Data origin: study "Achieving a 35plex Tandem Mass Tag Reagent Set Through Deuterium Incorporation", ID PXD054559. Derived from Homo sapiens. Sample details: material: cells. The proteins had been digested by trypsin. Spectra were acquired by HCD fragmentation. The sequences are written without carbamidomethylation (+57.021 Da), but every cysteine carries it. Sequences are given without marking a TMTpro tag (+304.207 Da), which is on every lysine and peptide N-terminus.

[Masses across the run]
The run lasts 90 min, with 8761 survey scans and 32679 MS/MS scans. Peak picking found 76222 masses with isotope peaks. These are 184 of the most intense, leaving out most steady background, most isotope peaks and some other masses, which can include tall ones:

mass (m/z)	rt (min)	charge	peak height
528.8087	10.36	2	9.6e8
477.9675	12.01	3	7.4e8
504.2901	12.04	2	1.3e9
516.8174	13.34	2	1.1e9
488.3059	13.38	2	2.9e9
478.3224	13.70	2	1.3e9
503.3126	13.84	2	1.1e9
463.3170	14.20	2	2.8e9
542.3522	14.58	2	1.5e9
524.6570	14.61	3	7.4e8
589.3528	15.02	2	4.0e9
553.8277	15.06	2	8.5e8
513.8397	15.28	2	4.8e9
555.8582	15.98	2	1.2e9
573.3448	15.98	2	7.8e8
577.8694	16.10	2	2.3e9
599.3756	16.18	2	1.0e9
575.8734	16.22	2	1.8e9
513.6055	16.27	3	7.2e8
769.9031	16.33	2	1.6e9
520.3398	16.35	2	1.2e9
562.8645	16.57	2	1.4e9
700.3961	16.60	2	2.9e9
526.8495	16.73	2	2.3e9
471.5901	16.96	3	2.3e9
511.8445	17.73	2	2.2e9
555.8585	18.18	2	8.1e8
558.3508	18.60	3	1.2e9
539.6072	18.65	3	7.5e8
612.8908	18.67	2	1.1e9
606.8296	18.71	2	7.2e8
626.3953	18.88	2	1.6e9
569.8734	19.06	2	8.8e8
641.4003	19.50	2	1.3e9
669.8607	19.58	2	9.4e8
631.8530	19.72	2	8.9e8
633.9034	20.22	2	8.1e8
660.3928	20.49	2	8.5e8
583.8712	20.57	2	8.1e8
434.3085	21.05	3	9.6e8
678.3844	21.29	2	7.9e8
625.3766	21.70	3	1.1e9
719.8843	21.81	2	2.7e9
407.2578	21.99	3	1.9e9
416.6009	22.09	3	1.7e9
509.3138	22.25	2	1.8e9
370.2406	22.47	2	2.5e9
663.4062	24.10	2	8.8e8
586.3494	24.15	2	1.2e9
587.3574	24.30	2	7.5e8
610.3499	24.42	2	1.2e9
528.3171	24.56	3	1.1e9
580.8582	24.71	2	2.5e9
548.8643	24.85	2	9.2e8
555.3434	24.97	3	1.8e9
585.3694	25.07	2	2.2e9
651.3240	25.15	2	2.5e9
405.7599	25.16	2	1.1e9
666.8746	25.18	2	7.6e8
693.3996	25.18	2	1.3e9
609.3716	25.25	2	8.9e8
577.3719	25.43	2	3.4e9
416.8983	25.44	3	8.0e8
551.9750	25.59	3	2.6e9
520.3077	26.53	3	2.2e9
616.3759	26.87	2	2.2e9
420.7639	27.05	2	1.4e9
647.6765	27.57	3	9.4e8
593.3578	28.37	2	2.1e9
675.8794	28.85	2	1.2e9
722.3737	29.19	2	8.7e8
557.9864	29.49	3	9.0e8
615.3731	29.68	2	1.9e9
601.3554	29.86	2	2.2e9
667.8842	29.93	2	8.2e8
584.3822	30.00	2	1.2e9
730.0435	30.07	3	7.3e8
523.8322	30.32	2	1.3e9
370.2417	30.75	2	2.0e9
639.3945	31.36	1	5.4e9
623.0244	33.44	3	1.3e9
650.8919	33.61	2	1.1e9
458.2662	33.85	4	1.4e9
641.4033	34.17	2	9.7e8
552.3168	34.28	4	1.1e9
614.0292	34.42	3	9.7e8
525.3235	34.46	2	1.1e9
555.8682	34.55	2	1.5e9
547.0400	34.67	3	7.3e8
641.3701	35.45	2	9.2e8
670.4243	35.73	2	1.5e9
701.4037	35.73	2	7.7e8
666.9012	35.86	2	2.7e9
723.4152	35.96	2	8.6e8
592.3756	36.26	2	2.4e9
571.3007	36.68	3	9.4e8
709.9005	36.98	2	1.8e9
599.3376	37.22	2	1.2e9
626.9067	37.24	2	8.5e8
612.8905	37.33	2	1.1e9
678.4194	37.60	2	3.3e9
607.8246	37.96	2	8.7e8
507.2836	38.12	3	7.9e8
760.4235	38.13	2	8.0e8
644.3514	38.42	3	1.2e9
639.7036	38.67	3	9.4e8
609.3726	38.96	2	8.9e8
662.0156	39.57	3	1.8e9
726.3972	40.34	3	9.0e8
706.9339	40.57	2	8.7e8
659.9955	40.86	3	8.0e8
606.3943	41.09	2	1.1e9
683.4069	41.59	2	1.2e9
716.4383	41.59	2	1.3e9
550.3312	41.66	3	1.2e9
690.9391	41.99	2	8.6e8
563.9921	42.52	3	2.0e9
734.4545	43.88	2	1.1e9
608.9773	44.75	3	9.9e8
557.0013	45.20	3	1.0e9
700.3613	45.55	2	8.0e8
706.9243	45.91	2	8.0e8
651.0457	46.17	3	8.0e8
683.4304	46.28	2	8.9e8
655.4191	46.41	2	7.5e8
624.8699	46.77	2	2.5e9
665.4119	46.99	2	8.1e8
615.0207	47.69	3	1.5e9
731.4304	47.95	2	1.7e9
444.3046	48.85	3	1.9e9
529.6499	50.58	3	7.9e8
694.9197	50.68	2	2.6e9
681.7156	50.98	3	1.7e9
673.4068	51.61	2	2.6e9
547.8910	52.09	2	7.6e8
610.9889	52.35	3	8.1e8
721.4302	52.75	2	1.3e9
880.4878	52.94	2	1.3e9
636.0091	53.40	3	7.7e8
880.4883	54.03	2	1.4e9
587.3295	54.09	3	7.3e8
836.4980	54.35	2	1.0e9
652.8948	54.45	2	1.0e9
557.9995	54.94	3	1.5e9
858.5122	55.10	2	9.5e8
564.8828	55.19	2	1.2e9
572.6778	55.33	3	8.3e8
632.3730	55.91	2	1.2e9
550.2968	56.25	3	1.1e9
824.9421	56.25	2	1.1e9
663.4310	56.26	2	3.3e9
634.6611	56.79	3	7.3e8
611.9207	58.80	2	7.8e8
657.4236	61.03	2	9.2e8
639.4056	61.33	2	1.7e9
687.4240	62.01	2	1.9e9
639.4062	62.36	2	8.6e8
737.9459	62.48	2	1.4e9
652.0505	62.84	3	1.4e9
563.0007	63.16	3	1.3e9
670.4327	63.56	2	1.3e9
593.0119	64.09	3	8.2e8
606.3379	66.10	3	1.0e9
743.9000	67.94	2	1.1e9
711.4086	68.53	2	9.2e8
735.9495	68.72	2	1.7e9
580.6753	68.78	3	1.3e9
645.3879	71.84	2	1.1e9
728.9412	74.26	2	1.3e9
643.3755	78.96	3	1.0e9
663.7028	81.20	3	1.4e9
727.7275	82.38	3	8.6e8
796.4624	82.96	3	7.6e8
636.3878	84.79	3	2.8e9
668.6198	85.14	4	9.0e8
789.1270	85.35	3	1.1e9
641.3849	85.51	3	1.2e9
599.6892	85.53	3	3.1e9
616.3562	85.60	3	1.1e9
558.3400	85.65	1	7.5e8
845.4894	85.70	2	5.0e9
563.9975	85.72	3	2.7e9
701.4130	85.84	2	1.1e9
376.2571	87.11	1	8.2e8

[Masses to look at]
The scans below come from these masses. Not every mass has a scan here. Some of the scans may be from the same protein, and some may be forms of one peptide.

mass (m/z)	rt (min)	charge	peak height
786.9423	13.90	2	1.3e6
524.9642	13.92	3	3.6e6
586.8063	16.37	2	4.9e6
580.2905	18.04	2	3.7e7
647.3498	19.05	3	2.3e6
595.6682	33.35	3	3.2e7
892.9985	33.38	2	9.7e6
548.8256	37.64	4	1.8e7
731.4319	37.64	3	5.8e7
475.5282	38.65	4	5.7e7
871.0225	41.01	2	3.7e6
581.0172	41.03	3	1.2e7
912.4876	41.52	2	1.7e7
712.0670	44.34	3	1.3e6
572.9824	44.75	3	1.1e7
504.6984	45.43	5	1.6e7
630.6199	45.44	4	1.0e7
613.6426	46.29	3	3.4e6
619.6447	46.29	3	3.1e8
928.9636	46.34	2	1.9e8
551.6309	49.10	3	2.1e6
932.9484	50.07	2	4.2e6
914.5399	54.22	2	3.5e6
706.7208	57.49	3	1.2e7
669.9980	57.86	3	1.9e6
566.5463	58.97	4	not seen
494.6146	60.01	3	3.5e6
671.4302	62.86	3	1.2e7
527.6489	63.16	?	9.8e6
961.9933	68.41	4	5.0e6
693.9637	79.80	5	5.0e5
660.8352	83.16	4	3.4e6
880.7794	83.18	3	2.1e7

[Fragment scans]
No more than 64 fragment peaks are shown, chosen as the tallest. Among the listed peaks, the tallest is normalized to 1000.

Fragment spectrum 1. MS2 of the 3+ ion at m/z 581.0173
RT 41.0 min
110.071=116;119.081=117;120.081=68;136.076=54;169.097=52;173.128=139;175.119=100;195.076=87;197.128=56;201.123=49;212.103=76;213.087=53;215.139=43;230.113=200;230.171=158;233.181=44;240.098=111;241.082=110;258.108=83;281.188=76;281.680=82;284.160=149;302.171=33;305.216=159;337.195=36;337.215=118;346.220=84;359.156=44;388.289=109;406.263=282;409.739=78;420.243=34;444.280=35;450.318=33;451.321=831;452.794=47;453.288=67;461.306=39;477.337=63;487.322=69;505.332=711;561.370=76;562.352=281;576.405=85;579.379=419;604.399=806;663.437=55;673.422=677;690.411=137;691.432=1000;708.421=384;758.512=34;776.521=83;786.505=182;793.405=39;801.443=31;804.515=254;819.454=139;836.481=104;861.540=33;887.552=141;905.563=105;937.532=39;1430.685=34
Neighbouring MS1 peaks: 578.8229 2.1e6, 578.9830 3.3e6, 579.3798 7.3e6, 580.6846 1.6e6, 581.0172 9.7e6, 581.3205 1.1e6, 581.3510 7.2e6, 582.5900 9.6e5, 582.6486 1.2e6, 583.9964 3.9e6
Best match: TVVSLTQEQK
Certainty: 99%
Peak identities: 451.321 [y(1) +K], 579.379 [y(2) +Q], 708.421 [y(3) +E], 836.481 [y(4) +Q], 937.532 [y(5) +T], 406.263 [b(1) +T], 505.332 [b(2) +V], 604.399 [b(3) +V], 691.432 [b(4) +S], 804.515 [b(5) +L], 905.563 [b(6) +T], 561.370 [y(2)-H2O], 562.352 [y(2)-NH3], 281.680 [y(2)-NH3 2+], 690.411 [y(3)-H2O], 819.454 [y(4)-NH3], 409.739 [y(4)-H2O 2+], 487.322 [b(2)-H2O], 673.422 [b(4)-H2O], 786.505 [b(5)-H2O], 887.552 [b(6)-H2O], 477.337 [a(2)], 576.405 [a(3)], 663.437 [a(4)], 776.521 [a(5)], 173.128 [int(SL-CO)], 197.128 [int(LT-H2O)], 201.123 [int(SL)], 212.103 [int(TQ-H2O)], 215.139 [int(LT)], 230.113 [int(TQ)], 240.098 [int(QE-H2O)], 258.108 [int(QE)], 284.160 [int(SLT-H2O)], 302.171 [int(SLT)], 359.156 [int(TQE)], 305.216 [intact tag]

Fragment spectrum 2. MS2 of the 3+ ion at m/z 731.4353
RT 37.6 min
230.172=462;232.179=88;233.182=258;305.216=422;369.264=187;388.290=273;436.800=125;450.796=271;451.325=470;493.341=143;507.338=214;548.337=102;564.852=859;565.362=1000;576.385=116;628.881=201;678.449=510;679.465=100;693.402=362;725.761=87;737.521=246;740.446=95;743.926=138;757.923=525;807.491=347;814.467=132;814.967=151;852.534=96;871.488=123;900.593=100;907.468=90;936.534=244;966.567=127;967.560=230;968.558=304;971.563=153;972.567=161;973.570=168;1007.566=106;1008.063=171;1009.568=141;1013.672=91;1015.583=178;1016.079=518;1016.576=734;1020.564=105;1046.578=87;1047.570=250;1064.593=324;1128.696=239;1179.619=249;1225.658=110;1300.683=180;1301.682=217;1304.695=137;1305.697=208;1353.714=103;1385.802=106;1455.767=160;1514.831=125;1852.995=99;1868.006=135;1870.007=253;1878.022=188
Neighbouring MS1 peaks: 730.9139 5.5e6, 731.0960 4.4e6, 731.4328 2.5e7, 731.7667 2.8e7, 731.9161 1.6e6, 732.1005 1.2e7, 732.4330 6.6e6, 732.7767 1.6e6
Best match: KYIDQEELNK
Certainty: 90%
Peak identities: 451.325 [y(1) +K], 565.362 [y(2) +N], 678.449 [y(3) +L], 807.491 [y(4) +E], 936.534 [y(5) +E], 1064.593 [y(6) +Q], 1179.619 [y(7) +D], 1455.767 [y(9) +YI], 737.521 [b(1) +K], 369.264 [b(1) 2+], 900.593 [b(2) +Y], 450.796 [b(2) 2+], 1013.672 [b(3) +I], 507.338 [b(3) 2+], 1128.696 [b(4) +D], 564.852 [b(4) 2+], 628.881 [b(5) 2+ +Q], 1385.802 [b(6) +E], 693.402 [b(6) 2+], 1514.831 [b(7) +E], 757.923 [b(7) 2+], 814.467 [b(8) 2+ +L], 871.488 [b(9) 2+ +N], 548.337 [y(2)-NH3], 1046.578 [y(6)-H2O], 1047.570 [y(6)-NH3], 725.761 [precursor-NH3 3+], 305.216 [intact tag], 814.967 [b(8) 2+ isotope]

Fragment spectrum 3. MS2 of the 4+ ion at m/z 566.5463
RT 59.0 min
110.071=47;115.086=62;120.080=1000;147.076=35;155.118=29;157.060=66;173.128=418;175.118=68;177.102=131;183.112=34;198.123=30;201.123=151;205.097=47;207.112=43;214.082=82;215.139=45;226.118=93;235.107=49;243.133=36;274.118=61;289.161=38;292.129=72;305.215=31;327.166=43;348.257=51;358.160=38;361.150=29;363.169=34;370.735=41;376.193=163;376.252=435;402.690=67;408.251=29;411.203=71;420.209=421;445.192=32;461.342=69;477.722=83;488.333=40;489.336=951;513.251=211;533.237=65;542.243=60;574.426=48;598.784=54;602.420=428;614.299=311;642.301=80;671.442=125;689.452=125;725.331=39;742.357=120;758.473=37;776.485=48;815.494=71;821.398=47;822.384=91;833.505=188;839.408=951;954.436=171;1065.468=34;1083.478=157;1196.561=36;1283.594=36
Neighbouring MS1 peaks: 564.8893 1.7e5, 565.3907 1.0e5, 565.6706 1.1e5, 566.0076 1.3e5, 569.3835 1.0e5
Best match: ALLSSGFSLEDPQTHSNR
Certainty: 99%
Peak identities: 175.118 [y(1) +R], 289.161 [y(2) +N], 376.193 [y(3) +S], 513.251 [y(4) +H], 614.299 [y(5) +T], 742.357 [y(6) +Q], 839.408 [y(7) +P], 420.209 [y(7) 2+], 954.436 [y(8) +D], 477.722 [y(8) 2+], 1083.478 [y(9) +E], 542.243 [y(9) 2+], 1196.561 [y(10) +L], 598.784 [y(10) 2+], 1283.594 [y(11) +S], 642.301 [y(11) 2+], 376.252 [b(1) +A], 489.336 [b(2) +L], 602.420 [b(3) +L], 689.452 [b(4) +S], 776.485 [b(5) +S], 833.505 [b(6) +G], 725.331 [y(6)-NH3], 363.169 [y(6)-NH3 2+], 821.398 [y(7)-H2O], 822.384 [y(7)-NH3], 411.203 [y(7)-H2O 2+], 1065.468 [y(9)-H2O], 533.237 [y(9)-H2O 2+], 671.442 [b(4)-H2O], 758.473 [b(5)-H2O], 815.494 [b(6)-H2O], 348.257 [a(1)], 461.342 [a(2)], 574.426 [a(3)], 173.128 [int(LS-CO)], 177.102 [int(GF-CO)], 183.112 [int(LS-H2O)], 198.123 [int(PQ-CO)], 201.123 [int(LS)], 205.097 [int(GF)], 207.112 [int(FS-CO)], 215.139 [int(LE-CO)], 226.118 [int(PQ)], 235.107 [int(FS)], 243.133 [int(LE)], 274.118 [int(SGF-H2O)], 292.129 [int(SGF)], 327.166 [int(PQT)], 358.160 [int(LED)], 445.192 [int(SLED)], 110.071 [imm H], 120.080 [imm F], 305.215 [intact tag]

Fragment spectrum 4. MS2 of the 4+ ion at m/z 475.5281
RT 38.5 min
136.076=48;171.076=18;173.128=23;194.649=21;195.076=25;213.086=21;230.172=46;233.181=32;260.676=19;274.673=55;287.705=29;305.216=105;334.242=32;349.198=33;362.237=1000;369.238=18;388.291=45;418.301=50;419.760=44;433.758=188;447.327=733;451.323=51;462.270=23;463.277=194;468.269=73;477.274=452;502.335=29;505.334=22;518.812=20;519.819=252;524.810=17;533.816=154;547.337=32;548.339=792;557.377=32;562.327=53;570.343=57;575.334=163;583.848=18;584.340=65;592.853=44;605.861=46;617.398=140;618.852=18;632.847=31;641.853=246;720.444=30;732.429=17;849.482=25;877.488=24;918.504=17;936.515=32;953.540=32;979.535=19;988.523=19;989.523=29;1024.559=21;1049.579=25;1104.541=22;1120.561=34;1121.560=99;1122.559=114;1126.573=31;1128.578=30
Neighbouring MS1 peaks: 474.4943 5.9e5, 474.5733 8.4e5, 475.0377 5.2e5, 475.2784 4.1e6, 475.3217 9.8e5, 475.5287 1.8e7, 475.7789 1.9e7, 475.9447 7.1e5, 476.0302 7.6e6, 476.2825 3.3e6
Best match: IRYESLTDPS(-h2o)K
Certainty: 90%
Peak identities: 451.323 [y(1) +K], 260.676 [y(2) 2+ +S(-h2o)], 617.398 [y(3) +P], 732.429 [y(4) +D], 418.301 [b(1) +I], 287.705 [b(2) 2+ +R], 369.238 [b(3) 2+ +Y], 433.758 [b(4) 2+ +E], 953.540 [b(5) +S], 477.274 [b(5) 2+], 533.816 [b(6) 2+ +L], 584.340 [b(7) 2+ +T], 641.853 [b(8) 2+ +D], 502.335 [y(2)-H2O], 557.377 [b(2)-NH3], 720.444 [b(3)-NH3], 849.482 [b(4)-NH3], 936.515 [b(5)-NH3], 468.269 [b(5)-H2O 2+], 524.810 [b(6)-H2O 2+], 575.334 [b(7)-H2O 2+], 632.847 [b(8)-H2O 2+], 136.076 [imm Y], 305.216 [intact tag]

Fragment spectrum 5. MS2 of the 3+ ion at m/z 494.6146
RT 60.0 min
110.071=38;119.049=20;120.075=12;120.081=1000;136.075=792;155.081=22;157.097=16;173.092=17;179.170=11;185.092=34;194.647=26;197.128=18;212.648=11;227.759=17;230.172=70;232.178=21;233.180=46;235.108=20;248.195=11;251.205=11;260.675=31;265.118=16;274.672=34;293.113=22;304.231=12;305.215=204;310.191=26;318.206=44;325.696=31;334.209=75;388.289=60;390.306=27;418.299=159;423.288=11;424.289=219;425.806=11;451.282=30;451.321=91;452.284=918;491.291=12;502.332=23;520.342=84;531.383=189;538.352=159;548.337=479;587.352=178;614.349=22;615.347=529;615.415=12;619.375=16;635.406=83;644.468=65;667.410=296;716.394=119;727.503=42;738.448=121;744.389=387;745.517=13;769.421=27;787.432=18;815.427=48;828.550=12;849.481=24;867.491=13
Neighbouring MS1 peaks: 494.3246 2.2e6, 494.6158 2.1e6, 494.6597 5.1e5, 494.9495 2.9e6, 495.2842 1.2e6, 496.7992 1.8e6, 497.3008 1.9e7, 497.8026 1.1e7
Best match: FYEAFS(-h2o)K
Certainty: 90%
Peak identities: 451.321 [y(1) +K], 520.342 [y(2) +S(-h2o)], 260.675 [y(2) 2+], 667.410 [y(3) +F], 334.209 [y(3) 2+], 738.448 [y(4) +A], 867.491 [y(5) +E], 452.284 [b(1) +F], 615.347 [b(2) +Y], 744.389 [b(3) +E], 815.427 [b(4) +A], 502.332 [y(2)-H2O], 325.696 [y(3)-NH3 2+], 849.481 [y(5)-H2O], 424.289 [a(1)], 587.352 [a(2)], 716.394 [a(3)], 787.432 [a(4)], 265.118 [int(YE-CO)], 293.113 [int(YE)], 120.081 [imm F], 136.075 [imm Y], 305.215 [intact tag]

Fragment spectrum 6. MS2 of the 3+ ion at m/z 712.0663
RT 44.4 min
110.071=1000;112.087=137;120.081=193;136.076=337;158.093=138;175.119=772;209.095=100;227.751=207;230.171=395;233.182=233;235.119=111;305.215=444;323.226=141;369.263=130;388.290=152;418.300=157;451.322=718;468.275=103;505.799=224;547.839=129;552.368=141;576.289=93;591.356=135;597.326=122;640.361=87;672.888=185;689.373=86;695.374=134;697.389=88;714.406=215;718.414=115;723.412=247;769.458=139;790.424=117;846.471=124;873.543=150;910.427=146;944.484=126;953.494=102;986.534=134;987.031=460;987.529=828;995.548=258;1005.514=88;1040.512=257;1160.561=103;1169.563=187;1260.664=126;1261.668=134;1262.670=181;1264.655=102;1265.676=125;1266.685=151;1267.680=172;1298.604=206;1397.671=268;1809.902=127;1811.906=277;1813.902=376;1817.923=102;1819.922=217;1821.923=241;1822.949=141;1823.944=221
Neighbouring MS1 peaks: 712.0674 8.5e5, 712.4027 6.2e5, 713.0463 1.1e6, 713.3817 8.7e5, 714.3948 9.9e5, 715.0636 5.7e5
Best match: KVEESYTILCQR
Certainty: 99%
Peak identities: 175.119 [y(1) +R], 576.289 [y(4) +LCQ], 689.373 [y(5) +I], 790.424 [y(6) +T], 953.494 [y(7) +Y], 1040.512 [y(8) +S], 1169.563 [y(9) +E], 1298.604 [y(10) +E], 1397.671 [y(11) +V], 369.263 [b(1) 2+ +K], 547.839 [b(4) 2+ +VEE], 591.356 [b(5) 2+ +S], 672.888 [b(6) 2+ +Y], 723.412 [b(7) 2+ +T], 158.093 [y(1)-NH3], 714.406 [b(7)-H2O 2+], 112.087 [imm R-NH3], 136.076 [imm Y], 305.215 [intact tag]

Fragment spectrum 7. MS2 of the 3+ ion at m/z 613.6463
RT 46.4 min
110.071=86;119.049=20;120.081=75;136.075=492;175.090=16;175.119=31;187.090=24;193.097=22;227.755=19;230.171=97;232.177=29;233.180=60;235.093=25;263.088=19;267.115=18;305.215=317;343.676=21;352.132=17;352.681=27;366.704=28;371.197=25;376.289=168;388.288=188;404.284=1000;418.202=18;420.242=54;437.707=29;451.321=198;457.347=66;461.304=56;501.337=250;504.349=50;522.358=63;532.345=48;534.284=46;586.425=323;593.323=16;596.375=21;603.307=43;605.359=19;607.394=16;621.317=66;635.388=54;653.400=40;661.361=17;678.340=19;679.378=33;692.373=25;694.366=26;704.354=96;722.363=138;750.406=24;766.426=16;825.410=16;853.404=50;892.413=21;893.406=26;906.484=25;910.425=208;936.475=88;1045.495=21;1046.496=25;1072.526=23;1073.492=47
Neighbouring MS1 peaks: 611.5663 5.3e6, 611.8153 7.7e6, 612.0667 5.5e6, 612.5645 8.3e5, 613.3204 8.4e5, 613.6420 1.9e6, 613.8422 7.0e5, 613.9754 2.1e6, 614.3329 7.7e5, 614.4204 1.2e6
Best match: none found

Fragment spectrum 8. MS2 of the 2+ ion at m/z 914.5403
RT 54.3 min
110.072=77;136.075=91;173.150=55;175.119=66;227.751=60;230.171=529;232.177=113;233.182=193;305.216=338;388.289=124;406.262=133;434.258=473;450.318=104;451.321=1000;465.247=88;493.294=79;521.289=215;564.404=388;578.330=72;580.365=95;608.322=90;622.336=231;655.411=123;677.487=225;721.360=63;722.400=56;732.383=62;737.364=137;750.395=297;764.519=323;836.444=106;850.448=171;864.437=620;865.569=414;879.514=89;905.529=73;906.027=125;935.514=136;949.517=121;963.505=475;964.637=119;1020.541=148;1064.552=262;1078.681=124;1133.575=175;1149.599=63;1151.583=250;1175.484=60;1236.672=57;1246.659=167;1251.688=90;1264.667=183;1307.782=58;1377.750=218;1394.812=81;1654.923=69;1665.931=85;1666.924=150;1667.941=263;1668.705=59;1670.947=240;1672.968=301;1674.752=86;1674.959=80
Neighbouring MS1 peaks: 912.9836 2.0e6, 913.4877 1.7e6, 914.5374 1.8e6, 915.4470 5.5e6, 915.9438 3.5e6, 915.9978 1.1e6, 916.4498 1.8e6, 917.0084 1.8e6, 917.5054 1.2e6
Best match: ESTQNVTSLLK
Certainty: 99%
Peak identities: 451.321 [y(1) +K], 564.404 [y(2) +L], 677.487 [y(3) +L], 764.519 [y(4) +S], 865.569 [y(5) +T], 964.637 [y(6) +V], 1078.681 [y(7) +N], 1307.782 [y(9) +TQ], 1394.812 [y(10) +S], 434.258 [b(1) +E], 521.289 [b(2) +S], 622.336 [b(3) +T], 750.395 [b(4) +Q], 864.437 [b(5) +N], 963.505 [b(6) +V], 1064.552 [b(7) +T], 1151.583 [b(8) +S], 1264.667 [b(9) +L], 1377.750 [b(10) +L], 732.383 [b(4)-H2O], 1133.575 [b(8)-H2O], 1246.659 [b(9)-H2O], 406.262 [a(1)], 493.294 [a(2)], 722.400 [a(4)], 836.444 [a(5)], 935.514 [a(6)], 1236.672 [a(9)], 905.529 [precursor-H2O 2+], 906.027 [precursor-NH3 2+], 305.216 [intact tag]

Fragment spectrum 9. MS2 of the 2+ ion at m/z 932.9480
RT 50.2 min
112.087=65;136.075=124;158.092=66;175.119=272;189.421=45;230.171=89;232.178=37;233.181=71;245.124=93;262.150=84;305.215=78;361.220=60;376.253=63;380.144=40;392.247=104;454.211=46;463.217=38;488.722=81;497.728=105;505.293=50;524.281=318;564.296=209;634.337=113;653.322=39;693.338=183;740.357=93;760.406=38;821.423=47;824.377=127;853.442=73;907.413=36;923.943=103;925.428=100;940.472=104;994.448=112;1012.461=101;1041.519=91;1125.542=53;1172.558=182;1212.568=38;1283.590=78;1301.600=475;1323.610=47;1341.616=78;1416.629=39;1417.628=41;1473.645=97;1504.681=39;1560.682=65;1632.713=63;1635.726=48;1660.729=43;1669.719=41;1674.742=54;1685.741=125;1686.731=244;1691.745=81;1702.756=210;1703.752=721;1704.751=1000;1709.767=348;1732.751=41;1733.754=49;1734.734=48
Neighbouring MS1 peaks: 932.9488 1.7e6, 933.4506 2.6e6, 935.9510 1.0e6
Best match: SGDEMTSLSEYVSR
Certainty: 99%
Peak identities: 175.119 [y(1) +R], 262.150 [y(2) +S], 361.220 [y(3) +V], 524.281 [y(4) +Y], 653.322 [y(5) +E], 740.357 [y(6) +S], 853.442 [y(7) +L], 940.472 [y(8) +S], 1041.519 [y(9) +T], 1172.558 [y(10) +M], 1301.600 [y(11) +E], 1416.629 [y(12) +D], 1473.645 [y(13) +G], 392.247 [b(1) +S], 564.296 [b(3) +GD], 693.338 [b(4) +E], 824.377 [b(5) +M], 925.428 [b(6) +T], 1012.461 [b(7) +S], 1125.542 [b(8) +L], 1212.568 [b(9) +S], 1341.616 [b(10) +E], 1504.681 [b(11) +Y], 158.092 [y(1)-NH3], 245.124 [y(2)-NH3], 1283.590 [y(11)-H2O], 907.413 [b(6)-H2O], 994.448 [b(7)-H2O], 1323.610 [b(10)-H2O], 923.943 [precursor-H2O 2+], 380.144 [int(SEY)], 112.087 [imm R-NH3], 136.075 [imm Y], 305.215 [intact tag], 1417.628 [y(12) isotope]

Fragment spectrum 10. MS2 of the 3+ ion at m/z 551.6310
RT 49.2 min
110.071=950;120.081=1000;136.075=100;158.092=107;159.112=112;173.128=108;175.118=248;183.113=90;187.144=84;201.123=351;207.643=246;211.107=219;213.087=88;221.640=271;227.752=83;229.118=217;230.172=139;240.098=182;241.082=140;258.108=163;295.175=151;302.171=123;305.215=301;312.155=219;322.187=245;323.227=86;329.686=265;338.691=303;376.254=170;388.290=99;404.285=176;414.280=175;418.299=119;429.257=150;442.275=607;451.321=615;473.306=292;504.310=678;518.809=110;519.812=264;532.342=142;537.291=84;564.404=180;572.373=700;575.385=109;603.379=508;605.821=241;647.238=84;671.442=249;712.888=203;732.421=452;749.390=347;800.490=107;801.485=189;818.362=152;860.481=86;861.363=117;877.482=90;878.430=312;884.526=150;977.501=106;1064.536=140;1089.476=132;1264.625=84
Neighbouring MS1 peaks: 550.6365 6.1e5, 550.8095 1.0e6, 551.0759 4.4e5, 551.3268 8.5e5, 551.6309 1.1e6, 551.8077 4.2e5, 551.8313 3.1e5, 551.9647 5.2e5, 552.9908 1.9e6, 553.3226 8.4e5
Best match: HFSVEGQLEFR
Certainty: 99%
Peak identities: 175.118 [y(1) +R], 322.187 [y(2) +F], 749.390 [y(6)], 878.430 [y(7) +E], 977.501 [y(8) +V], 1064.536 [y(9) +S], 442.275 [b(1) +H], 221.640 [b(1) 2+], 295.175 [b(2) 2+ +F], 338.691 [b(3) 2+ +S], 158.092 [y(1)-NH3], 329.686 [b(3)-H2O 2+], 414.280 [a(1)], 110.071 [imm H], 120.081 [imm F], 305.215 [intact tag]

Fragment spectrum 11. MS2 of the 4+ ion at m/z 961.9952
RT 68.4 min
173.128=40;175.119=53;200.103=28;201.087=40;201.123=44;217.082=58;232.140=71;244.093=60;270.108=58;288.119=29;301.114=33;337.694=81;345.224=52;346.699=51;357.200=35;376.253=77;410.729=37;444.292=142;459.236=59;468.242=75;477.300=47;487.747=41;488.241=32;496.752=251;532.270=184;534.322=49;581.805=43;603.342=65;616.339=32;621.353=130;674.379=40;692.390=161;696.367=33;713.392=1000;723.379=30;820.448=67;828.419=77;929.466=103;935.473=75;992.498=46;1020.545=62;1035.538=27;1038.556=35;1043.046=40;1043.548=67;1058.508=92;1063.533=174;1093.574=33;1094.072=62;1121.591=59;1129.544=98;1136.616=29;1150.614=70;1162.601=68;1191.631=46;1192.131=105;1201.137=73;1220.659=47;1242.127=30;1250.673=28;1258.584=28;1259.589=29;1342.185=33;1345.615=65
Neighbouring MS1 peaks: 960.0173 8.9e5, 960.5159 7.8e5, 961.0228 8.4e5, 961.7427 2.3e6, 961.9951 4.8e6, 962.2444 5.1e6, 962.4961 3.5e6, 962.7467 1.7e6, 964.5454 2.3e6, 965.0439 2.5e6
Best match: ATGSAQDGAVVTPSRPLGDTLTVSEAETDPGDVLGR selected as M+1
Certainty: 80%
Alternative assignments: ATGSAQDGAVVTPSR(cit)PLGDTLTVSEAETDPGDVLGR (confidence 10%)
A deamidated peptide is hard to tell from a heavier isotope of the unmodified one.
Peak identities, taking the likeliest candidate: 175.119 [y(1) +R], 232.140 [y(2) +G], 345.224 [y(3) +L], 444.292 [y(4) +V], 616.339 [y(6) +GD], 713.392 [y(7) +P], 357.200 [y(7) 2+], 828.419 [y(8) +D], 929.466 [y(9) +T], 1058.508 [y(10) +E], 1129.544 [y(11) +A], 1258.584 [y(12) +E], 1345.615 [y(13) +S], 376.253 [b(1) +A], 477.300 [b(2) +T], 534.322 [b(3) +G], 621.353 [b(4) +S], 692.390 [b(5) +A], 820.448 [b(6) +Q], 935.473 [b(7) +D], 992.498 [b(8) +G], 1063.533 [b(9) +A], 1162.601 [b(10) +V], 1043.046 [b(19) 2+], 1093.574 [b(20) 2+ +T], 696.367 [y(7)-NH3], 603.342 [b(4)-H2O], 674.379 [b(5)-H2O], 1191.631 [b(22)-H2O 2+], 1192.131 [b(22)-NH3 2+], 1035.538 [a(9)], 173.128 [int(VT-CO)], 200.103 [int(AQ)], 201.087 [int(EA)], 201.123 [int(VT)], 217.082 [int(DT)], 244.093 [int(QD)], 270.108 [int(DPG)], 288.119 [int(SEA)], 301.114 [int(QDG)], 1043.548 [b(19) 2+ isotope], 1094.072 [b(20) 2+ isotope], 1259.589 [y(12) isotope]

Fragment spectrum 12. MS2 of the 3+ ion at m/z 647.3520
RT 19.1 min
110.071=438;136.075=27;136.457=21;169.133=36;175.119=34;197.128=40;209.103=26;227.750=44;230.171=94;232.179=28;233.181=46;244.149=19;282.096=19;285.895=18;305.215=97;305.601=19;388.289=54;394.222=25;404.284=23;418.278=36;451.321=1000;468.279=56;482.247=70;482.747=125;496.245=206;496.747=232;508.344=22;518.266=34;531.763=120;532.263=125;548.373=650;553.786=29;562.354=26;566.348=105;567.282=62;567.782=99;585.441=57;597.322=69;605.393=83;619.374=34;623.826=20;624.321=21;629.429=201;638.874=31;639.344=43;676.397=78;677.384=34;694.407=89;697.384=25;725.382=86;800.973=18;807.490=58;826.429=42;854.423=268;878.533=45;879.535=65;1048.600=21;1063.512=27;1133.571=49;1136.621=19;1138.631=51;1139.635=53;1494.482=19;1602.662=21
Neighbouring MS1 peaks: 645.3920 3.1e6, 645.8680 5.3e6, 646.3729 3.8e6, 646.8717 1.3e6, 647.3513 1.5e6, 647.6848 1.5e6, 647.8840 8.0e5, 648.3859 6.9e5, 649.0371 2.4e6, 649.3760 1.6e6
Best match: YEQEHAAIQDK
Certainty: 99%
Peak identities: 451.321 [y(1) +K], 566.348 [y(2) +D], 694.407 [y(3) +Q], 807.490 [y(4) +I], 878.533 [y(5) +A], 468.279 [b(1) +Y], 597.322 [b(2) +E], 725.382 [b(3) +Q], 854.423 [b(4) +E], 496.245 [b(5) 2+ +H], 531.763 [b(6) 2+ +A], 567.282 [b(7) 2+ +A], 623.826 [b(8) 2+ +I], 676.397 [y(3)-H2O], 677.384 [y(3)-NH3], 697.384 [a(3)], 826.429 [a(4)], 209.103 [int(HA)], 110.071 [imm H], 136.075 [imm Y], 305.215 [intact tag], 496.747 [b(5) 2+ isotope], 532.263 [b(6) 2+ isotope]

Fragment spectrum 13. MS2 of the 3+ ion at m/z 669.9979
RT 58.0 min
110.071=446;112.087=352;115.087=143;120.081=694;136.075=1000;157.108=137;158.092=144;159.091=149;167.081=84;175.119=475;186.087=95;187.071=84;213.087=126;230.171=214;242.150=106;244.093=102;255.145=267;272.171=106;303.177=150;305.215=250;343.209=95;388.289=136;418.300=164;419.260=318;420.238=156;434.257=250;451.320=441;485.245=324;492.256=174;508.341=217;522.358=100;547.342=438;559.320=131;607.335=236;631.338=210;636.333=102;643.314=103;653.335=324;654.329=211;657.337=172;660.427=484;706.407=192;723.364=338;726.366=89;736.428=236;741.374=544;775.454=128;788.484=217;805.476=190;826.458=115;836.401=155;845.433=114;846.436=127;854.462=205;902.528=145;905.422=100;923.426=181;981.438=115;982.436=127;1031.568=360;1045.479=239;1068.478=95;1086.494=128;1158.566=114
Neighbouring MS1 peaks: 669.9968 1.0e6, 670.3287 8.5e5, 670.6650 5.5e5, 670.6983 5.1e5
Best match: IELQACNQDTPEER selected as M+1
Certainty: 55%
Alternative assignments: something unlisted (confidence 45%)
Peak identities: 175.119 [y(1) +R], 418.300 [b(1) +I], 547.342 [b(2) +E], 660.427 [b(3) +L], 788.484 [b(4) +Q], 157.108 [y(1)-H2O], 158.092 [y(1)-NH3], 112.087 [imm R-NH3], 305.215 [intact tag]

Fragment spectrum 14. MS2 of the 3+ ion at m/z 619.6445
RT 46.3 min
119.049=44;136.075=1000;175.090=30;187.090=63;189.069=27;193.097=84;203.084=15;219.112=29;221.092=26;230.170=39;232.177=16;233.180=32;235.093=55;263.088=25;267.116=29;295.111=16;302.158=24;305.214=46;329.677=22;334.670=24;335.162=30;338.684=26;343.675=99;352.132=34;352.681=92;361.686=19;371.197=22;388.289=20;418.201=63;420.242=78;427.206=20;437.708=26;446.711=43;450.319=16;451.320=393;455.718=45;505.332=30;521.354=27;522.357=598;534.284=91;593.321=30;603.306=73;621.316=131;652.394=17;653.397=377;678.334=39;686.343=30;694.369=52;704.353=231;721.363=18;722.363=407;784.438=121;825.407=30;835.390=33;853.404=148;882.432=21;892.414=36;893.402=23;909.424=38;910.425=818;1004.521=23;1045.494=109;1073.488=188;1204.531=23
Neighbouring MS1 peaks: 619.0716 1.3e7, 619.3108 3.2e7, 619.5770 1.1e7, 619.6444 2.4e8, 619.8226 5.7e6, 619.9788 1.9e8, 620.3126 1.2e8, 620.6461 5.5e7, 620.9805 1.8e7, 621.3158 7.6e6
Best match: DNSTMGYMMAK
Certainty: 99%
Peak identities: 451.320 [y(1) +K], 522.357 [y(2) +A], 653.397 [y(3) +M], 784.438 [y(4) +M], 1004.521 [y(6) +GY], 420.242 [b(1) +D], 534.284 [b(2) +N], 621.316 [b(3) +S], 722.363 [b(4) +T], 853.404 [b(5) +M], 910.425 [b(6) +G], 1073.488 [b(7) +Y], 1204.531 [b(8) +M], 505.332 [y(2)-NH3], 603.306 [b(3)-H2O], 704.353 [b(4)-H2O], 835.390 [b(5)-H2O], 892.414 [b(6)-H2O], 893.402 [b(6)-NH3], 593.321 [a(3)], 694.369 [a(4)], 825.407 [a(5)], 882.432 [a(6)], 1045.494 [a(7)], 175.090 [int(MA-CO)], 189.069 [int(MG)], 193.097 [int(GY-CO)], 203.084 [int(MA)], 221.092 [int(GY)], 235.093 [int(MM-CO)], 263.088 [int(MM)], 267.116 [int(YM-CO)], 295.111 [int(YM)], 352.132 [int(MGY)], 136.075 [imm Y], 305.214 [intact tag]

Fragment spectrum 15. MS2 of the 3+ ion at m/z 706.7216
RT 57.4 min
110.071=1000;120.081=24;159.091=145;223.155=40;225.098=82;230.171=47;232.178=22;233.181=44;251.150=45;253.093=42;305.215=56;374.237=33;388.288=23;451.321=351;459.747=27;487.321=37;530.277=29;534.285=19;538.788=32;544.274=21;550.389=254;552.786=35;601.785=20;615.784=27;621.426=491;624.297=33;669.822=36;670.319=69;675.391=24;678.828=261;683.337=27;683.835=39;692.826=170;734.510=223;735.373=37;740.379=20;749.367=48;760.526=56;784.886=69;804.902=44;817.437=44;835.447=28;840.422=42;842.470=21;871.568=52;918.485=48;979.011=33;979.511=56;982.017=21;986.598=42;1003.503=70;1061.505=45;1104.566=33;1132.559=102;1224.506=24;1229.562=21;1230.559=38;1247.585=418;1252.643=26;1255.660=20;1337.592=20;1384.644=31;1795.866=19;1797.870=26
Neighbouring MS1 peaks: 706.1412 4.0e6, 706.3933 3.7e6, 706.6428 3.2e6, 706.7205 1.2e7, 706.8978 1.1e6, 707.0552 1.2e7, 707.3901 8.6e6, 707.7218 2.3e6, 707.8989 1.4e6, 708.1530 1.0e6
Best match: S(-h2o)LTNDWEDHLAVK
Certainty: 65%
Alternative assignments: SLT(-h2o)NDWEDHLAVK (confidence 15%); SLTND(-h2o)WEDHLAVK (confidence 5%); something unlisted (confidence 15%)
The doubt is over which residue is modified.
Peak identities, taking the likeliest candidate: 451.321 [y(1) +K], 550.389 [y(2) +V], 621.426 [y(3) +A], 734.510 [y(4) +L], 871.568 [y(5) +H], 986.598 [y(6) +D], 374.237 [b(1) +S(-h2o)], 487.321 [b(2) +L], 817.437 [b(5) +TND], 1132.559 [b(7) +WE], 1247.585 [b(8) +D], 1384.644 [b(9) +H], 692.826 [b(9) 2+], 749.367 [b(10) 2+ +L], 784.886 [b(11) 2+ +A], 1230.559 [b(8)-NH3], 1104.566 [a(7)], 223.155 [int(HL-CO)], 225.098 [int(DH-CO)], 251.150 [int(HL)], 253.093 [int(DH)], 110.071 [imm H], 159.091 [imm W], 305.215 [intact tag]

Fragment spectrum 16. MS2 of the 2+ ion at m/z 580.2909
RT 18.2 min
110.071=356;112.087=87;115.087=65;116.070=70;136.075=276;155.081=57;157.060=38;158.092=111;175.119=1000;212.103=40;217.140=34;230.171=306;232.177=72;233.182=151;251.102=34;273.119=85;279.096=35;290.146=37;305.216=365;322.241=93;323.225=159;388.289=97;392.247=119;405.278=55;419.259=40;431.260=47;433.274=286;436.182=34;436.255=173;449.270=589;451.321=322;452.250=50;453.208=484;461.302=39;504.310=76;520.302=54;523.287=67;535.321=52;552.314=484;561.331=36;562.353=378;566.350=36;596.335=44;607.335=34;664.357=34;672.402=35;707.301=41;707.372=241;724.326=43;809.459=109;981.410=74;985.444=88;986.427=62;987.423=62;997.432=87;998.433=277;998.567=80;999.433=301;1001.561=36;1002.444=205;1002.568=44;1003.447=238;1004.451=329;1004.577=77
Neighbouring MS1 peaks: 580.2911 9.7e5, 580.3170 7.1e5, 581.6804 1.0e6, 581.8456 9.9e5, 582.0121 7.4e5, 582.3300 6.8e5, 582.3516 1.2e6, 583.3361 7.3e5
Best match: MVGDYDR
Certainty: 99%
Peak identities: 175.119 [y(1) +R], 290.146 [y(2) +D], 453.208 [y(3) +Y], 724.326 [y(6) +VGD], 436.255 [b(1) +M], 535.321 [b(2) +V], 707.372 [b(4) +GD], 158.092 [y(1)-NH3], 273.119 [y(2)-NH3], 436.182 [y(3)-NH3], 707.301 [y(6)-NH3], 112.087 [imm R-NH3], 136.075 [imm Y], 305.216 [intact tag]

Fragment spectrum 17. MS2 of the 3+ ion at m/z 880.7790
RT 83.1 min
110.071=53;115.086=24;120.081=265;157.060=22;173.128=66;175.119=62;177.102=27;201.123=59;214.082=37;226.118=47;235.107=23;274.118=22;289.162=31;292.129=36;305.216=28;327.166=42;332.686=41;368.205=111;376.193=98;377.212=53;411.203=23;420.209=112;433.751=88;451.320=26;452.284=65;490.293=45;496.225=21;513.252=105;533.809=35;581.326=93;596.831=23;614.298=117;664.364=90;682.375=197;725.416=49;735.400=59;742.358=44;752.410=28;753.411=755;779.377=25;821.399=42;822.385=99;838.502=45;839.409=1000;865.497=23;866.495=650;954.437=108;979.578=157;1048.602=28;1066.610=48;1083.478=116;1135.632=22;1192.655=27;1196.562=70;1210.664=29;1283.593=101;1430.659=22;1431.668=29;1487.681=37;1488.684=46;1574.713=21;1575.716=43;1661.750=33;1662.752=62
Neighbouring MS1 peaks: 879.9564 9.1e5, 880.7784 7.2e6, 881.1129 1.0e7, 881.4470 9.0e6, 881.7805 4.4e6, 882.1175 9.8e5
Relative to scan 3, the neutral mass is about 377.16 Da heavier. Shared peaks include scan 3's y(5), y(6), y(7), y(7) 2+, y(8), y(9), y(10) and y(11). Shifted by that mass: that scan's b(1) to 753.411 (b(4) here), b(2) to 866.495 (b(5) here), b(3) to 979.578 (b(6) here), b(4) to 1066.610 (b(7) here), b(6) to 1210.664 (b(9) here).
Best match: FETALLSSGFSLEDPQTHSNR
Certainty: 99%
Peak identities: 175.119 [y(1) +R], 289.162 [y(2) +N], 376.193 [y(3) +S], 513.252 [y(4) +H], 614.298 [y(5) +T], 742.358 [y(6) +Q], 839.409 [y(7) +P], 420.209 [y(7) 2+], 954.437 [y(8) +D], 1083.478 [y(9) +E], 1196.562 [y(10) +L], 1283.593 [y(11) +S], 1430.659 [y(12) +F], 1487.681 [y(13) +G], 1574.713 [y(14) +S], 1661.750 [y(15) +S], 452.284 [b(1) +F], 581.326 [b(2) +E], 682.375 [b(3) +T], 753.411 [b(4) +A], 866.495 [b(5) +L], 979.578 [b(6) +L], 1066.610 [b(7) +S], 1210.664 [b(9) +SG], 496.225 [y(4)-NH3], 821.399 [y(7)-H2O], 822.385 [y(7)-NH3], 411.203 [y(7)-H2O 2+], 664.364 [b(3)-H2O], 735.400 [b(4)-H2O], 1048.602 [b(7)-H2O], 1135.632 [b(8)-H2O], 1192.655 [b(9)-H2O], 725.416 [a(4)], 838.502 [a(5)], 173.128 [int(LS-CO)], 201.123 [int(LS)], 226.118 [int(PQ)], 235.107 [int(FS)], 274.118 [int(SGF-H2O)], 292.129 [int(SGF)], 327.166 [int(PQT)], 110.071 [imm H], 120.081 [imm F], 305.216 [intact tag], 1431.668 [y(12) isotope], 1488.684 [y(13) isotope], 1662.752 [y(15) isotope]

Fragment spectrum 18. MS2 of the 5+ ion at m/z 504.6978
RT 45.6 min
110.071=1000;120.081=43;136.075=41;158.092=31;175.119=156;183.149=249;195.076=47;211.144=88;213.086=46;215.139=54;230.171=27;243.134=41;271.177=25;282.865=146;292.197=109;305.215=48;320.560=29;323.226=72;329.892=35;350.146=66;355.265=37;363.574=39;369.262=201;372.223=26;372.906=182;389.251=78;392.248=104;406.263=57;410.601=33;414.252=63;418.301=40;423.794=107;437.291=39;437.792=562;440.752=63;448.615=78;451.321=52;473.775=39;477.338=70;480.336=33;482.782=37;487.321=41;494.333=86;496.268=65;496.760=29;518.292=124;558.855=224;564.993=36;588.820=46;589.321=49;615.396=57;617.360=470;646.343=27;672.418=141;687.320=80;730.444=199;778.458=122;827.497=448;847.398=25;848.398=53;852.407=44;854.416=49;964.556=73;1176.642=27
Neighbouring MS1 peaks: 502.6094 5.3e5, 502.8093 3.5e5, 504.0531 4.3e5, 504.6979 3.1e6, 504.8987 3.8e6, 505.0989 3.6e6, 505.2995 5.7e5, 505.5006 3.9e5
Best match: KHLEINPDHPIVETLR
Certainty: 99%
Peak identities: 175.119 [y(1) +R], 389.251 [y(3) +TL], 518.292 [y(4) +E], 617.360 [y(5) +V], 730.444 [y(6) +I], 827.497 [y(7) +P], 414.252 [y(7) 2+], 964.556 [y(8) +H], 482.782 [y(8) 2+], 1176.642 [y(10) +PD], 588.820 [y(10) 2+], 369.262 [b(1) 2+ +K], 437.792 [b(2) 2+ +H], 292.197 [b(2) 3+], 494.333 [b(3) 2+ +L], 329.892 [b(3) 3+], 558.855 [b(4) 2+ +E], 372.906 [b(4) 3+], 615.396 [b(5) 2+ +I], 410.601 [b(5) 3+], 672.418 [b(6) 2+ +N], 448.615 [b(6) 3+], 778.458 [b(8) 2+ +PD], 564.993 [b(9) 3+ +H], 158.092 [y(1)-NH3], 271.177 [y(2)-NH3], 372.223 [y(3)-NH3], 473.775 [y(8)-H2O 2+], 183.149 [int(PI-CO)], 211.144 [int(PI)], 213.086 [int(PD)], 215.139 [int(TL)], 243.134 [int(LE)], 350.146 [int(PDH)], 110.071 [imm H], 305.215 [intact tag], 589.321 [y(10) 2+ isotope]

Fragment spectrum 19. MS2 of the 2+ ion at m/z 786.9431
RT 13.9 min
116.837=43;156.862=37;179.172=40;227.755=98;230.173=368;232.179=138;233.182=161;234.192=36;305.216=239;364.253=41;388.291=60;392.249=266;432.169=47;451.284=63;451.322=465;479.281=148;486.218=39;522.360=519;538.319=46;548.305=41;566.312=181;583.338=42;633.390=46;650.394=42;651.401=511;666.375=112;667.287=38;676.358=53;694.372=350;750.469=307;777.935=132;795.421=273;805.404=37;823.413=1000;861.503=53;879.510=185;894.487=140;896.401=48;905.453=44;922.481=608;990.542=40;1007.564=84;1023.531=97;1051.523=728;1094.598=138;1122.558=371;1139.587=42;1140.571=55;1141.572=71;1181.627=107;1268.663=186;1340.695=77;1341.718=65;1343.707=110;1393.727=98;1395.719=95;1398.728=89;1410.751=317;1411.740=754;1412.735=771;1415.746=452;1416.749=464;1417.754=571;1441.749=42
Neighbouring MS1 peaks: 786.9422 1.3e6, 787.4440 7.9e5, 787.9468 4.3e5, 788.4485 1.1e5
Best match: SSSQEVEAK
Certainty: 99%
Peak identities: 451.322 [y(1) +K], 522.360 [y(2) +A], 651.401 [y(3) +E], 750.469 [y(4) +V], 879.510 [y(5) +E], 1007.564 [y(6) +Q], 1094.598 [y(7) +S], 1181.627 [y(8) +S], 392.249 [b(1) +S], 479.281 [b(2) +S], 566.312 [b(3) +S], 694.372 [b(4) +Q], 823.413 [b(5) +E], 922.481 [b(6) +V], 1051.523 [b(7) +E], 1122.558 [b(8) +A], 633.390 [y(3)-H2O], 861.503 [y(5)-H2O], 990.542 [y(6)-NH3], 548.305 [b(3)-H2O], 676.358 [b(4)-H2O], 805.404 [b(5)-H2O], 905.453 [b(6)-NH3], 364.253 [a(1)], 451.284 [a(2)], 538.319 [a(3)], 666.375 [a(4)], 795.421 [a(5)], 894.487 [a(6)], 1023.531 [a(7)], 777.935 [precursor-H2O 2+], 486.218 [int(QEVE)], 305.216 [intact tag]

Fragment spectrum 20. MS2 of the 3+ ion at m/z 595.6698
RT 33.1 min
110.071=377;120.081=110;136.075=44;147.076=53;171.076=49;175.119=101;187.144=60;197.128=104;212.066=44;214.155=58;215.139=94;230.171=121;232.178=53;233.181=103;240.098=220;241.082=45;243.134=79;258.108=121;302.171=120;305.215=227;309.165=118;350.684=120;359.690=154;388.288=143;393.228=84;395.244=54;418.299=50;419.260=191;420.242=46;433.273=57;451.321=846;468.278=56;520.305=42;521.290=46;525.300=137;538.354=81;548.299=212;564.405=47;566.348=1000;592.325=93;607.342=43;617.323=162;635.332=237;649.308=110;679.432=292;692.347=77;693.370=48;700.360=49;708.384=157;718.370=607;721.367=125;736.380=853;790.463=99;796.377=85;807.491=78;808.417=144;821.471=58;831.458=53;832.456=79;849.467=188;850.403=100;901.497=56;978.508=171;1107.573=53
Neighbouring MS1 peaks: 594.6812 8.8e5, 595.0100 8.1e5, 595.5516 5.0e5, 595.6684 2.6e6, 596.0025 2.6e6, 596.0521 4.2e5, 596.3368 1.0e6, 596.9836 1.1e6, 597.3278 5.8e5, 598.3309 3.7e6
Best match: NESTIEQIDK
Certainty: 99%
Peak identities: 451.321 [y(1) +K], 566.348 [y(2) +D], 679.432 [y(3) +I], 807.491 [y(4) +Q], 419.260 [b(1) +N], 548.299 [b(2) +E], 635.332 [b(3) +S], 736.380 [b(4) +T], 849.467 [b(5) +I], 978.508 [b(6) +E], 790.463 [y(4)-NH3], 395.244 [y(4)-H2O 2+], 617.323 [b(3)-H2O], 718.370 [b(4)-H2O], 831.458 [b(5)-H2O], 520.305 [a(2)], 607.342 [a(3)], 708.384 [a(4)], 821.471 [a(5)], 187.144 [int(TI-CO)], 197.128 [int(TI-H2O)], 215.139 [int(TI)], 240.098 [int(EQ-H2O)], 243.134 [int(IE)], 258.108 [int(EQ)], 302.171 [int(STI)], 305.215 [intact tag]

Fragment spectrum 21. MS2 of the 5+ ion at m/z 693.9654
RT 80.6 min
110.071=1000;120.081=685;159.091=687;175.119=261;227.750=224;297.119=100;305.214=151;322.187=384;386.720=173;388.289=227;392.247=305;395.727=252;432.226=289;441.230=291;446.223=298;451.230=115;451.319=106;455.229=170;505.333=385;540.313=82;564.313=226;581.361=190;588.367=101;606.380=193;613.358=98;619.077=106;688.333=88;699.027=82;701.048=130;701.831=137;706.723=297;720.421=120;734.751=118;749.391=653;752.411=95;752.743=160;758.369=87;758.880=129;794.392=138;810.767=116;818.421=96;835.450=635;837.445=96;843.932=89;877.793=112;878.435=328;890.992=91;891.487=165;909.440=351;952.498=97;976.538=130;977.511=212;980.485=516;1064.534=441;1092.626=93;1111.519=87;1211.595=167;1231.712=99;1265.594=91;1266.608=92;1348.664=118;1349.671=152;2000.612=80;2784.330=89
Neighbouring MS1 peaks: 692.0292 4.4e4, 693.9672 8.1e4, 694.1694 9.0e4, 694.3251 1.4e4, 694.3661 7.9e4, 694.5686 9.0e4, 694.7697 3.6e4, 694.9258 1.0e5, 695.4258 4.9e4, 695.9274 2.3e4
Relative to scan 10, this peptide measures about 1812.92 Da heavier. Recurring here: scan 10's y(1), y(2), y(6), y(7), y(8) and y(9).
Best match: SLTNDWEDHLAVKHFSVEGQLEFR
Certainty: 99%
Peak identities: 175.119 [y(1) +R], 322.187 [y(2) +F], 451.230 [y(3) +E], 564.313 [y(4) +L], 749.391 [y(6) +GQ], 878.435 [y(7) +E], 977.511 [y(8) +V], 1064.534 [y(9) +S], 1211.595 [y(10) +F], 1348.664 [y(11) +H], 890.992 [y(12) 2+ +K], 877.793 [y(19) 3+], 392.247 [b(1) +S], 505.333 [b(2) +L], 606.380 [b(3) +T], 720.421 [b(4) +N], 835.450 [b(5) +D], 1265.594 [b(8) +WED], 701.831 [b(9) 2+ +H], 758.369 [b(10) 2+ +L], 706.723 [b(13) 3+ +AVK], 752.411 [b(14) 3+ +H], 588.367 [b(3)-H2O], 818.421 [b(5)-NH3], 110.071 [imm H], 120.081 [imm F], 159.091 [imm W], 305.214 [intact tag], 752.743 [b(14) 3+ isotope], 891.487 [y(12) 2+ isotope], 1266.608 [b(8) isotope], 1349.671 [y(11) isotope]

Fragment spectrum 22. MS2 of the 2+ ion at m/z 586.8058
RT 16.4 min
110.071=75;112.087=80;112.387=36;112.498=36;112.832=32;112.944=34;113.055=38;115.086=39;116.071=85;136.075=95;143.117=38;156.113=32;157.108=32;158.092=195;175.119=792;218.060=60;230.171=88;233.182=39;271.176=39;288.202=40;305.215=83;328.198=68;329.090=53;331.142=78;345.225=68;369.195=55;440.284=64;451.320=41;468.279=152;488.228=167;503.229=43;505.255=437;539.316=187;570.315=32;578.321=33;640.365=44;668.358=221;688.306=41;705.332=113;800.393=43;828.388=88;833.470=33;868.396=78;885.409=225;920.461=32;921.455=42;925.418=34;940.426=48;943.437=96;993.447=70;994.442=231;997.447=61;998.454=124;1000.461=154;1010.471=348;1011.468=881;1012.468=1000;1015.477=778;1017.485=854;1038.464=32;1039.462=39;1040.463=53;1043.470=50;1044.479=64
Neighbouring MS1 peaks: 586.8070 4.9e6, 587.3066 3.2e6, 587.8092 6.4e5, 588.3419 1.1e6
Best match: YAECGLR
Certainty: 99%
Peak identities: 175.119 [y(1) +R], 288.202 [y(2) +L], 345.225 [y(3) +G], 505.255 [y(4) +C], 705.332 [y(6) +AE], 468.279 [b(1) +Y], 539.316 [b(2) +A], 668.358 [b(3) +E], 828.388 [b(4) +C], 885.409 [b(5) +G], 157.108 [y(1)-H2O], 158.092 [y(1)-NH3], 271.176 [y(2)-NH3], 328.198 [y(3)-NH3], 488.228 [y(4)-NH3], 688.306 [y(6)-NH3], 440.284 [a(1)], 640.365 [a(3)], 800.393 [a(4)], 331.142 [int(CGL)], 112.087 [imm R-NH3], 136.075 [imm Y], 305.215 [intact tag]

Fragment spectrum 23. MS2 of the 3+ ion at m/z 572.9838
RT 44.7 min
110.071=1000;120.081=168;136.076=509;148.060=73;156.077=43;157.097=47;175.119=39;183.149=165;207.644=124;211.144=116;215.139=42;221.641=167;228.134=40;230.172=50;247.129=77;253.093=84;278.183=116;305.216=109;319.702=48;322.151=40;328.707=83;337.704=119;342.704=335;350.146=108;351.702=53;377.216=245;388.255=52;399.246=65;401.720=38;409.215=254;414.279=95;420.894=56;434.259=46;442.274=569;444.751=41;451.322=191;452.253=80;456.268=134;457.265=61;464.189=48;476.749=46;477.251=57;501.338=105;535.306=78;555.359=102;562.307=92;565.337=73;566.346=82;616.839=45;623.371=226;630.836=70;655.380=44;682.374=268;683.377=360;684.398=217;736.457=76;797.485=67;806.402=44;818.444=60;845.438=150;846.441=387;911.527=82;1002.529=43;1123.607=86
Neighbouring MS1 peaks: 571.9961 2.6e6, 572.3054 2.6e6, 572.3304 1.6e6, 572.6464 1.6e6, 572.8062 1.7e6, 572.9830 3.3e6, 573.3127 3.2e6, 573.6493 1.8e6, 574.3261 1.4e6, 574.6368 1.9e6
Best match: HLEINPDHPIVE
Certainty: 90%
Peak identities: 148.060 [y(1) +E], 247.129 [y(2) +V], 457.265 [y(4) +PI], 806.402 [y(7) +PDH], 442.274 [b(1) +H], 221.641 [b(1) 2+], 555.359 [b(2) +L], 278.183 [b(2) 2+], 684.398 [b(3) +E], 342.704 [b(3) 2+], 797.485 [b(4) +I], 399.246 [b(4) 2+], 911.527 [b(5) +N], 456.268 [b(5) 2+], 1123.607 [b(7) +PD], 562.307 [b(7) 2+], 630.836 [b(8) 2+ +H], 414.279 [a(1)], 183.149 [int(PI-CO)], 211.144 [int(PI)], 228.134 [int(IN)], 253.093 [int(DH)], 350.146 [int(PDH)], 464.189 [int(NPDH)], 110.071 [imm H], 305.216 [intact tag]

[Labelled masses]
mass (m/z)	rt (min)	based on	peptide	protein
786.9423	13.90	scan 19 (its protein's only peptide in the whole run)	SSSQEVEAK	WDR75 (rests on one peptide)
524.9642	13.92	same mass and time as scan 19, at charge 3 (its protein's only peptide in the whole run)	SSSQEVEAK	WDR75 (rests on one peptide)
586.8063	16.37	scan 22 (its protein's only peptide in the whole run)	YAECGLR	GPX4 (rests on one peptide)
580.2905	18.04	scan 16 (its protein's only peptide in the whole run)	MVGDYDR	OCLN (rests on one peptide)
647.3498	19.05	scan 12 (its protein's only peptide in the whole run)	YEQEHAAIQDK	CHCHD6 (rests on one peptide)
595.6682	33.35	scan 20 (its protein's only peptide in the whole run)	NESTIEQIDK	PTPN12 (rests on one peptide)
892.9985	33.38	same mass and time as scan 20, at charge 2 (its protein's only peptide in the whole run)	NESTIEQIDK	PTPN12 (rests on one peptide)
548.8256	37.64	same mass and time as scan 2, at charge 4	KYIDQEELNK	HSP90AB1 (or a close relative)
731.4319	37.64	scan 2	KYIDQEELNK	HSP90AB1 (or a close relative)
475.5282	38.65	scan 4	IRYESLTDPS(-h2o)K	HSP90AB1 (or a close relative)
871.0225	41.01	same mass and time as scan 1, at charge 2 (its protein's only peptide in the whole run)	TVVSLTQEQK	ABCB1 (rests on one peptide)
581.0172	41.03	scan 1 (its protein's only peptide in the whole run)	TVVSLTQEQK	ABCB1 (rests on one peptide)
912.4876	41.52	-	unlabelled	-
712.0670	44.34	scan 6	KVEESYTILCQR	ARHGEF12
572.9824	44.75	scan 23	HLEINPDHPIVE	HSP90AB1
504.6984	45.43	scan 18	KHLEINPDHPIVETLR	HSP90AB1
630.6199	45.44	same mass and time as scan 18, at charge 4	KHLEINPDHPIVETLR	HSP90AB1
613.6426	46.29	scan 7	unlabelled	-
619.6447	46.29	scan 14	DNSTMGYMMAK	HSP90AB1 (or a close relative)
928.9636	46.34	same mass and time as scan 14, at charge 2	DNSTMGYMMAK	HSP90AB1 (or a close relative)
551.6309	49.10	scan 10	HFSVEGQLEFR	HSP90AB1 (or a close relative)
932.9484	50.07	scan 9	SGDEMTSLSEYVSR	HSP90AB1
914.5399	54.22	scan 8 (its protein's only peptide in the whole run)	ESTQNVTSLLK	SNX29 (rests on one peptide)
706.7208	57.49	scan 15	S(-h2o)LTNDWEDHLAVK (site uncertain)	HSP90AB1 (or a close relative)
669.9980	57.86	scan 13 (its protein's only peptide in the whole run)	IELQACNQDTPEER selected as M+1 (uncertain)	INSR, if the peptide is right (rests on one peptide)
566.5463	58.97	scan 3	ALLSSGFSLEDPQTHSNR	HSP90AB1
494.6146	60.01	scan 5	FYEAFS(-h2o)K	HSP90AB1
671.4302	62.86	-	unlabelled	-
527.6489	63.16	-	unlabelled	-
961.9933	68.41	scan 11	ATGSAQDGAVVTPSRPLGDTLTVSEAETDPGDVLGR selected as M+1 (uncertain)	ARHGEF12
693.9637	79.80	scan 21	SLTNDWEDHLAVKHFSVEGQLEFR	HSP90AB1 (or a close relative)
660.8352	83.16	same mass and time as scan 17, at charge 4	FETALLSSGFSLEDPQTHSNR	HSP90AB1
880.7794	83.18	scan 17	FETALLSSGFSLEDPQTHSNR	HSP90AB1

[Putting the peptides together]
- Scans 2, 3, 4, 5, 9, 10, 14, 15, 17, 18, 21 and 23: 12 peptides of Heat shock protein HSP 90-beta (HSP90AB1, P08238). These scans cover residues 54-64, 275-284, 307-330, 429-435, 462-475, 613-639 and 659-679 of its 724 residues. 6 of the peptides could also come from a close relative.
- Scans 6 and 11: 2 peptides of Rho guanine nucleotide exchange factor 12 (ARHGEF12, Q9NZN5). These scans cover residues 256-291 and 1519-1530 of its 1544 residues.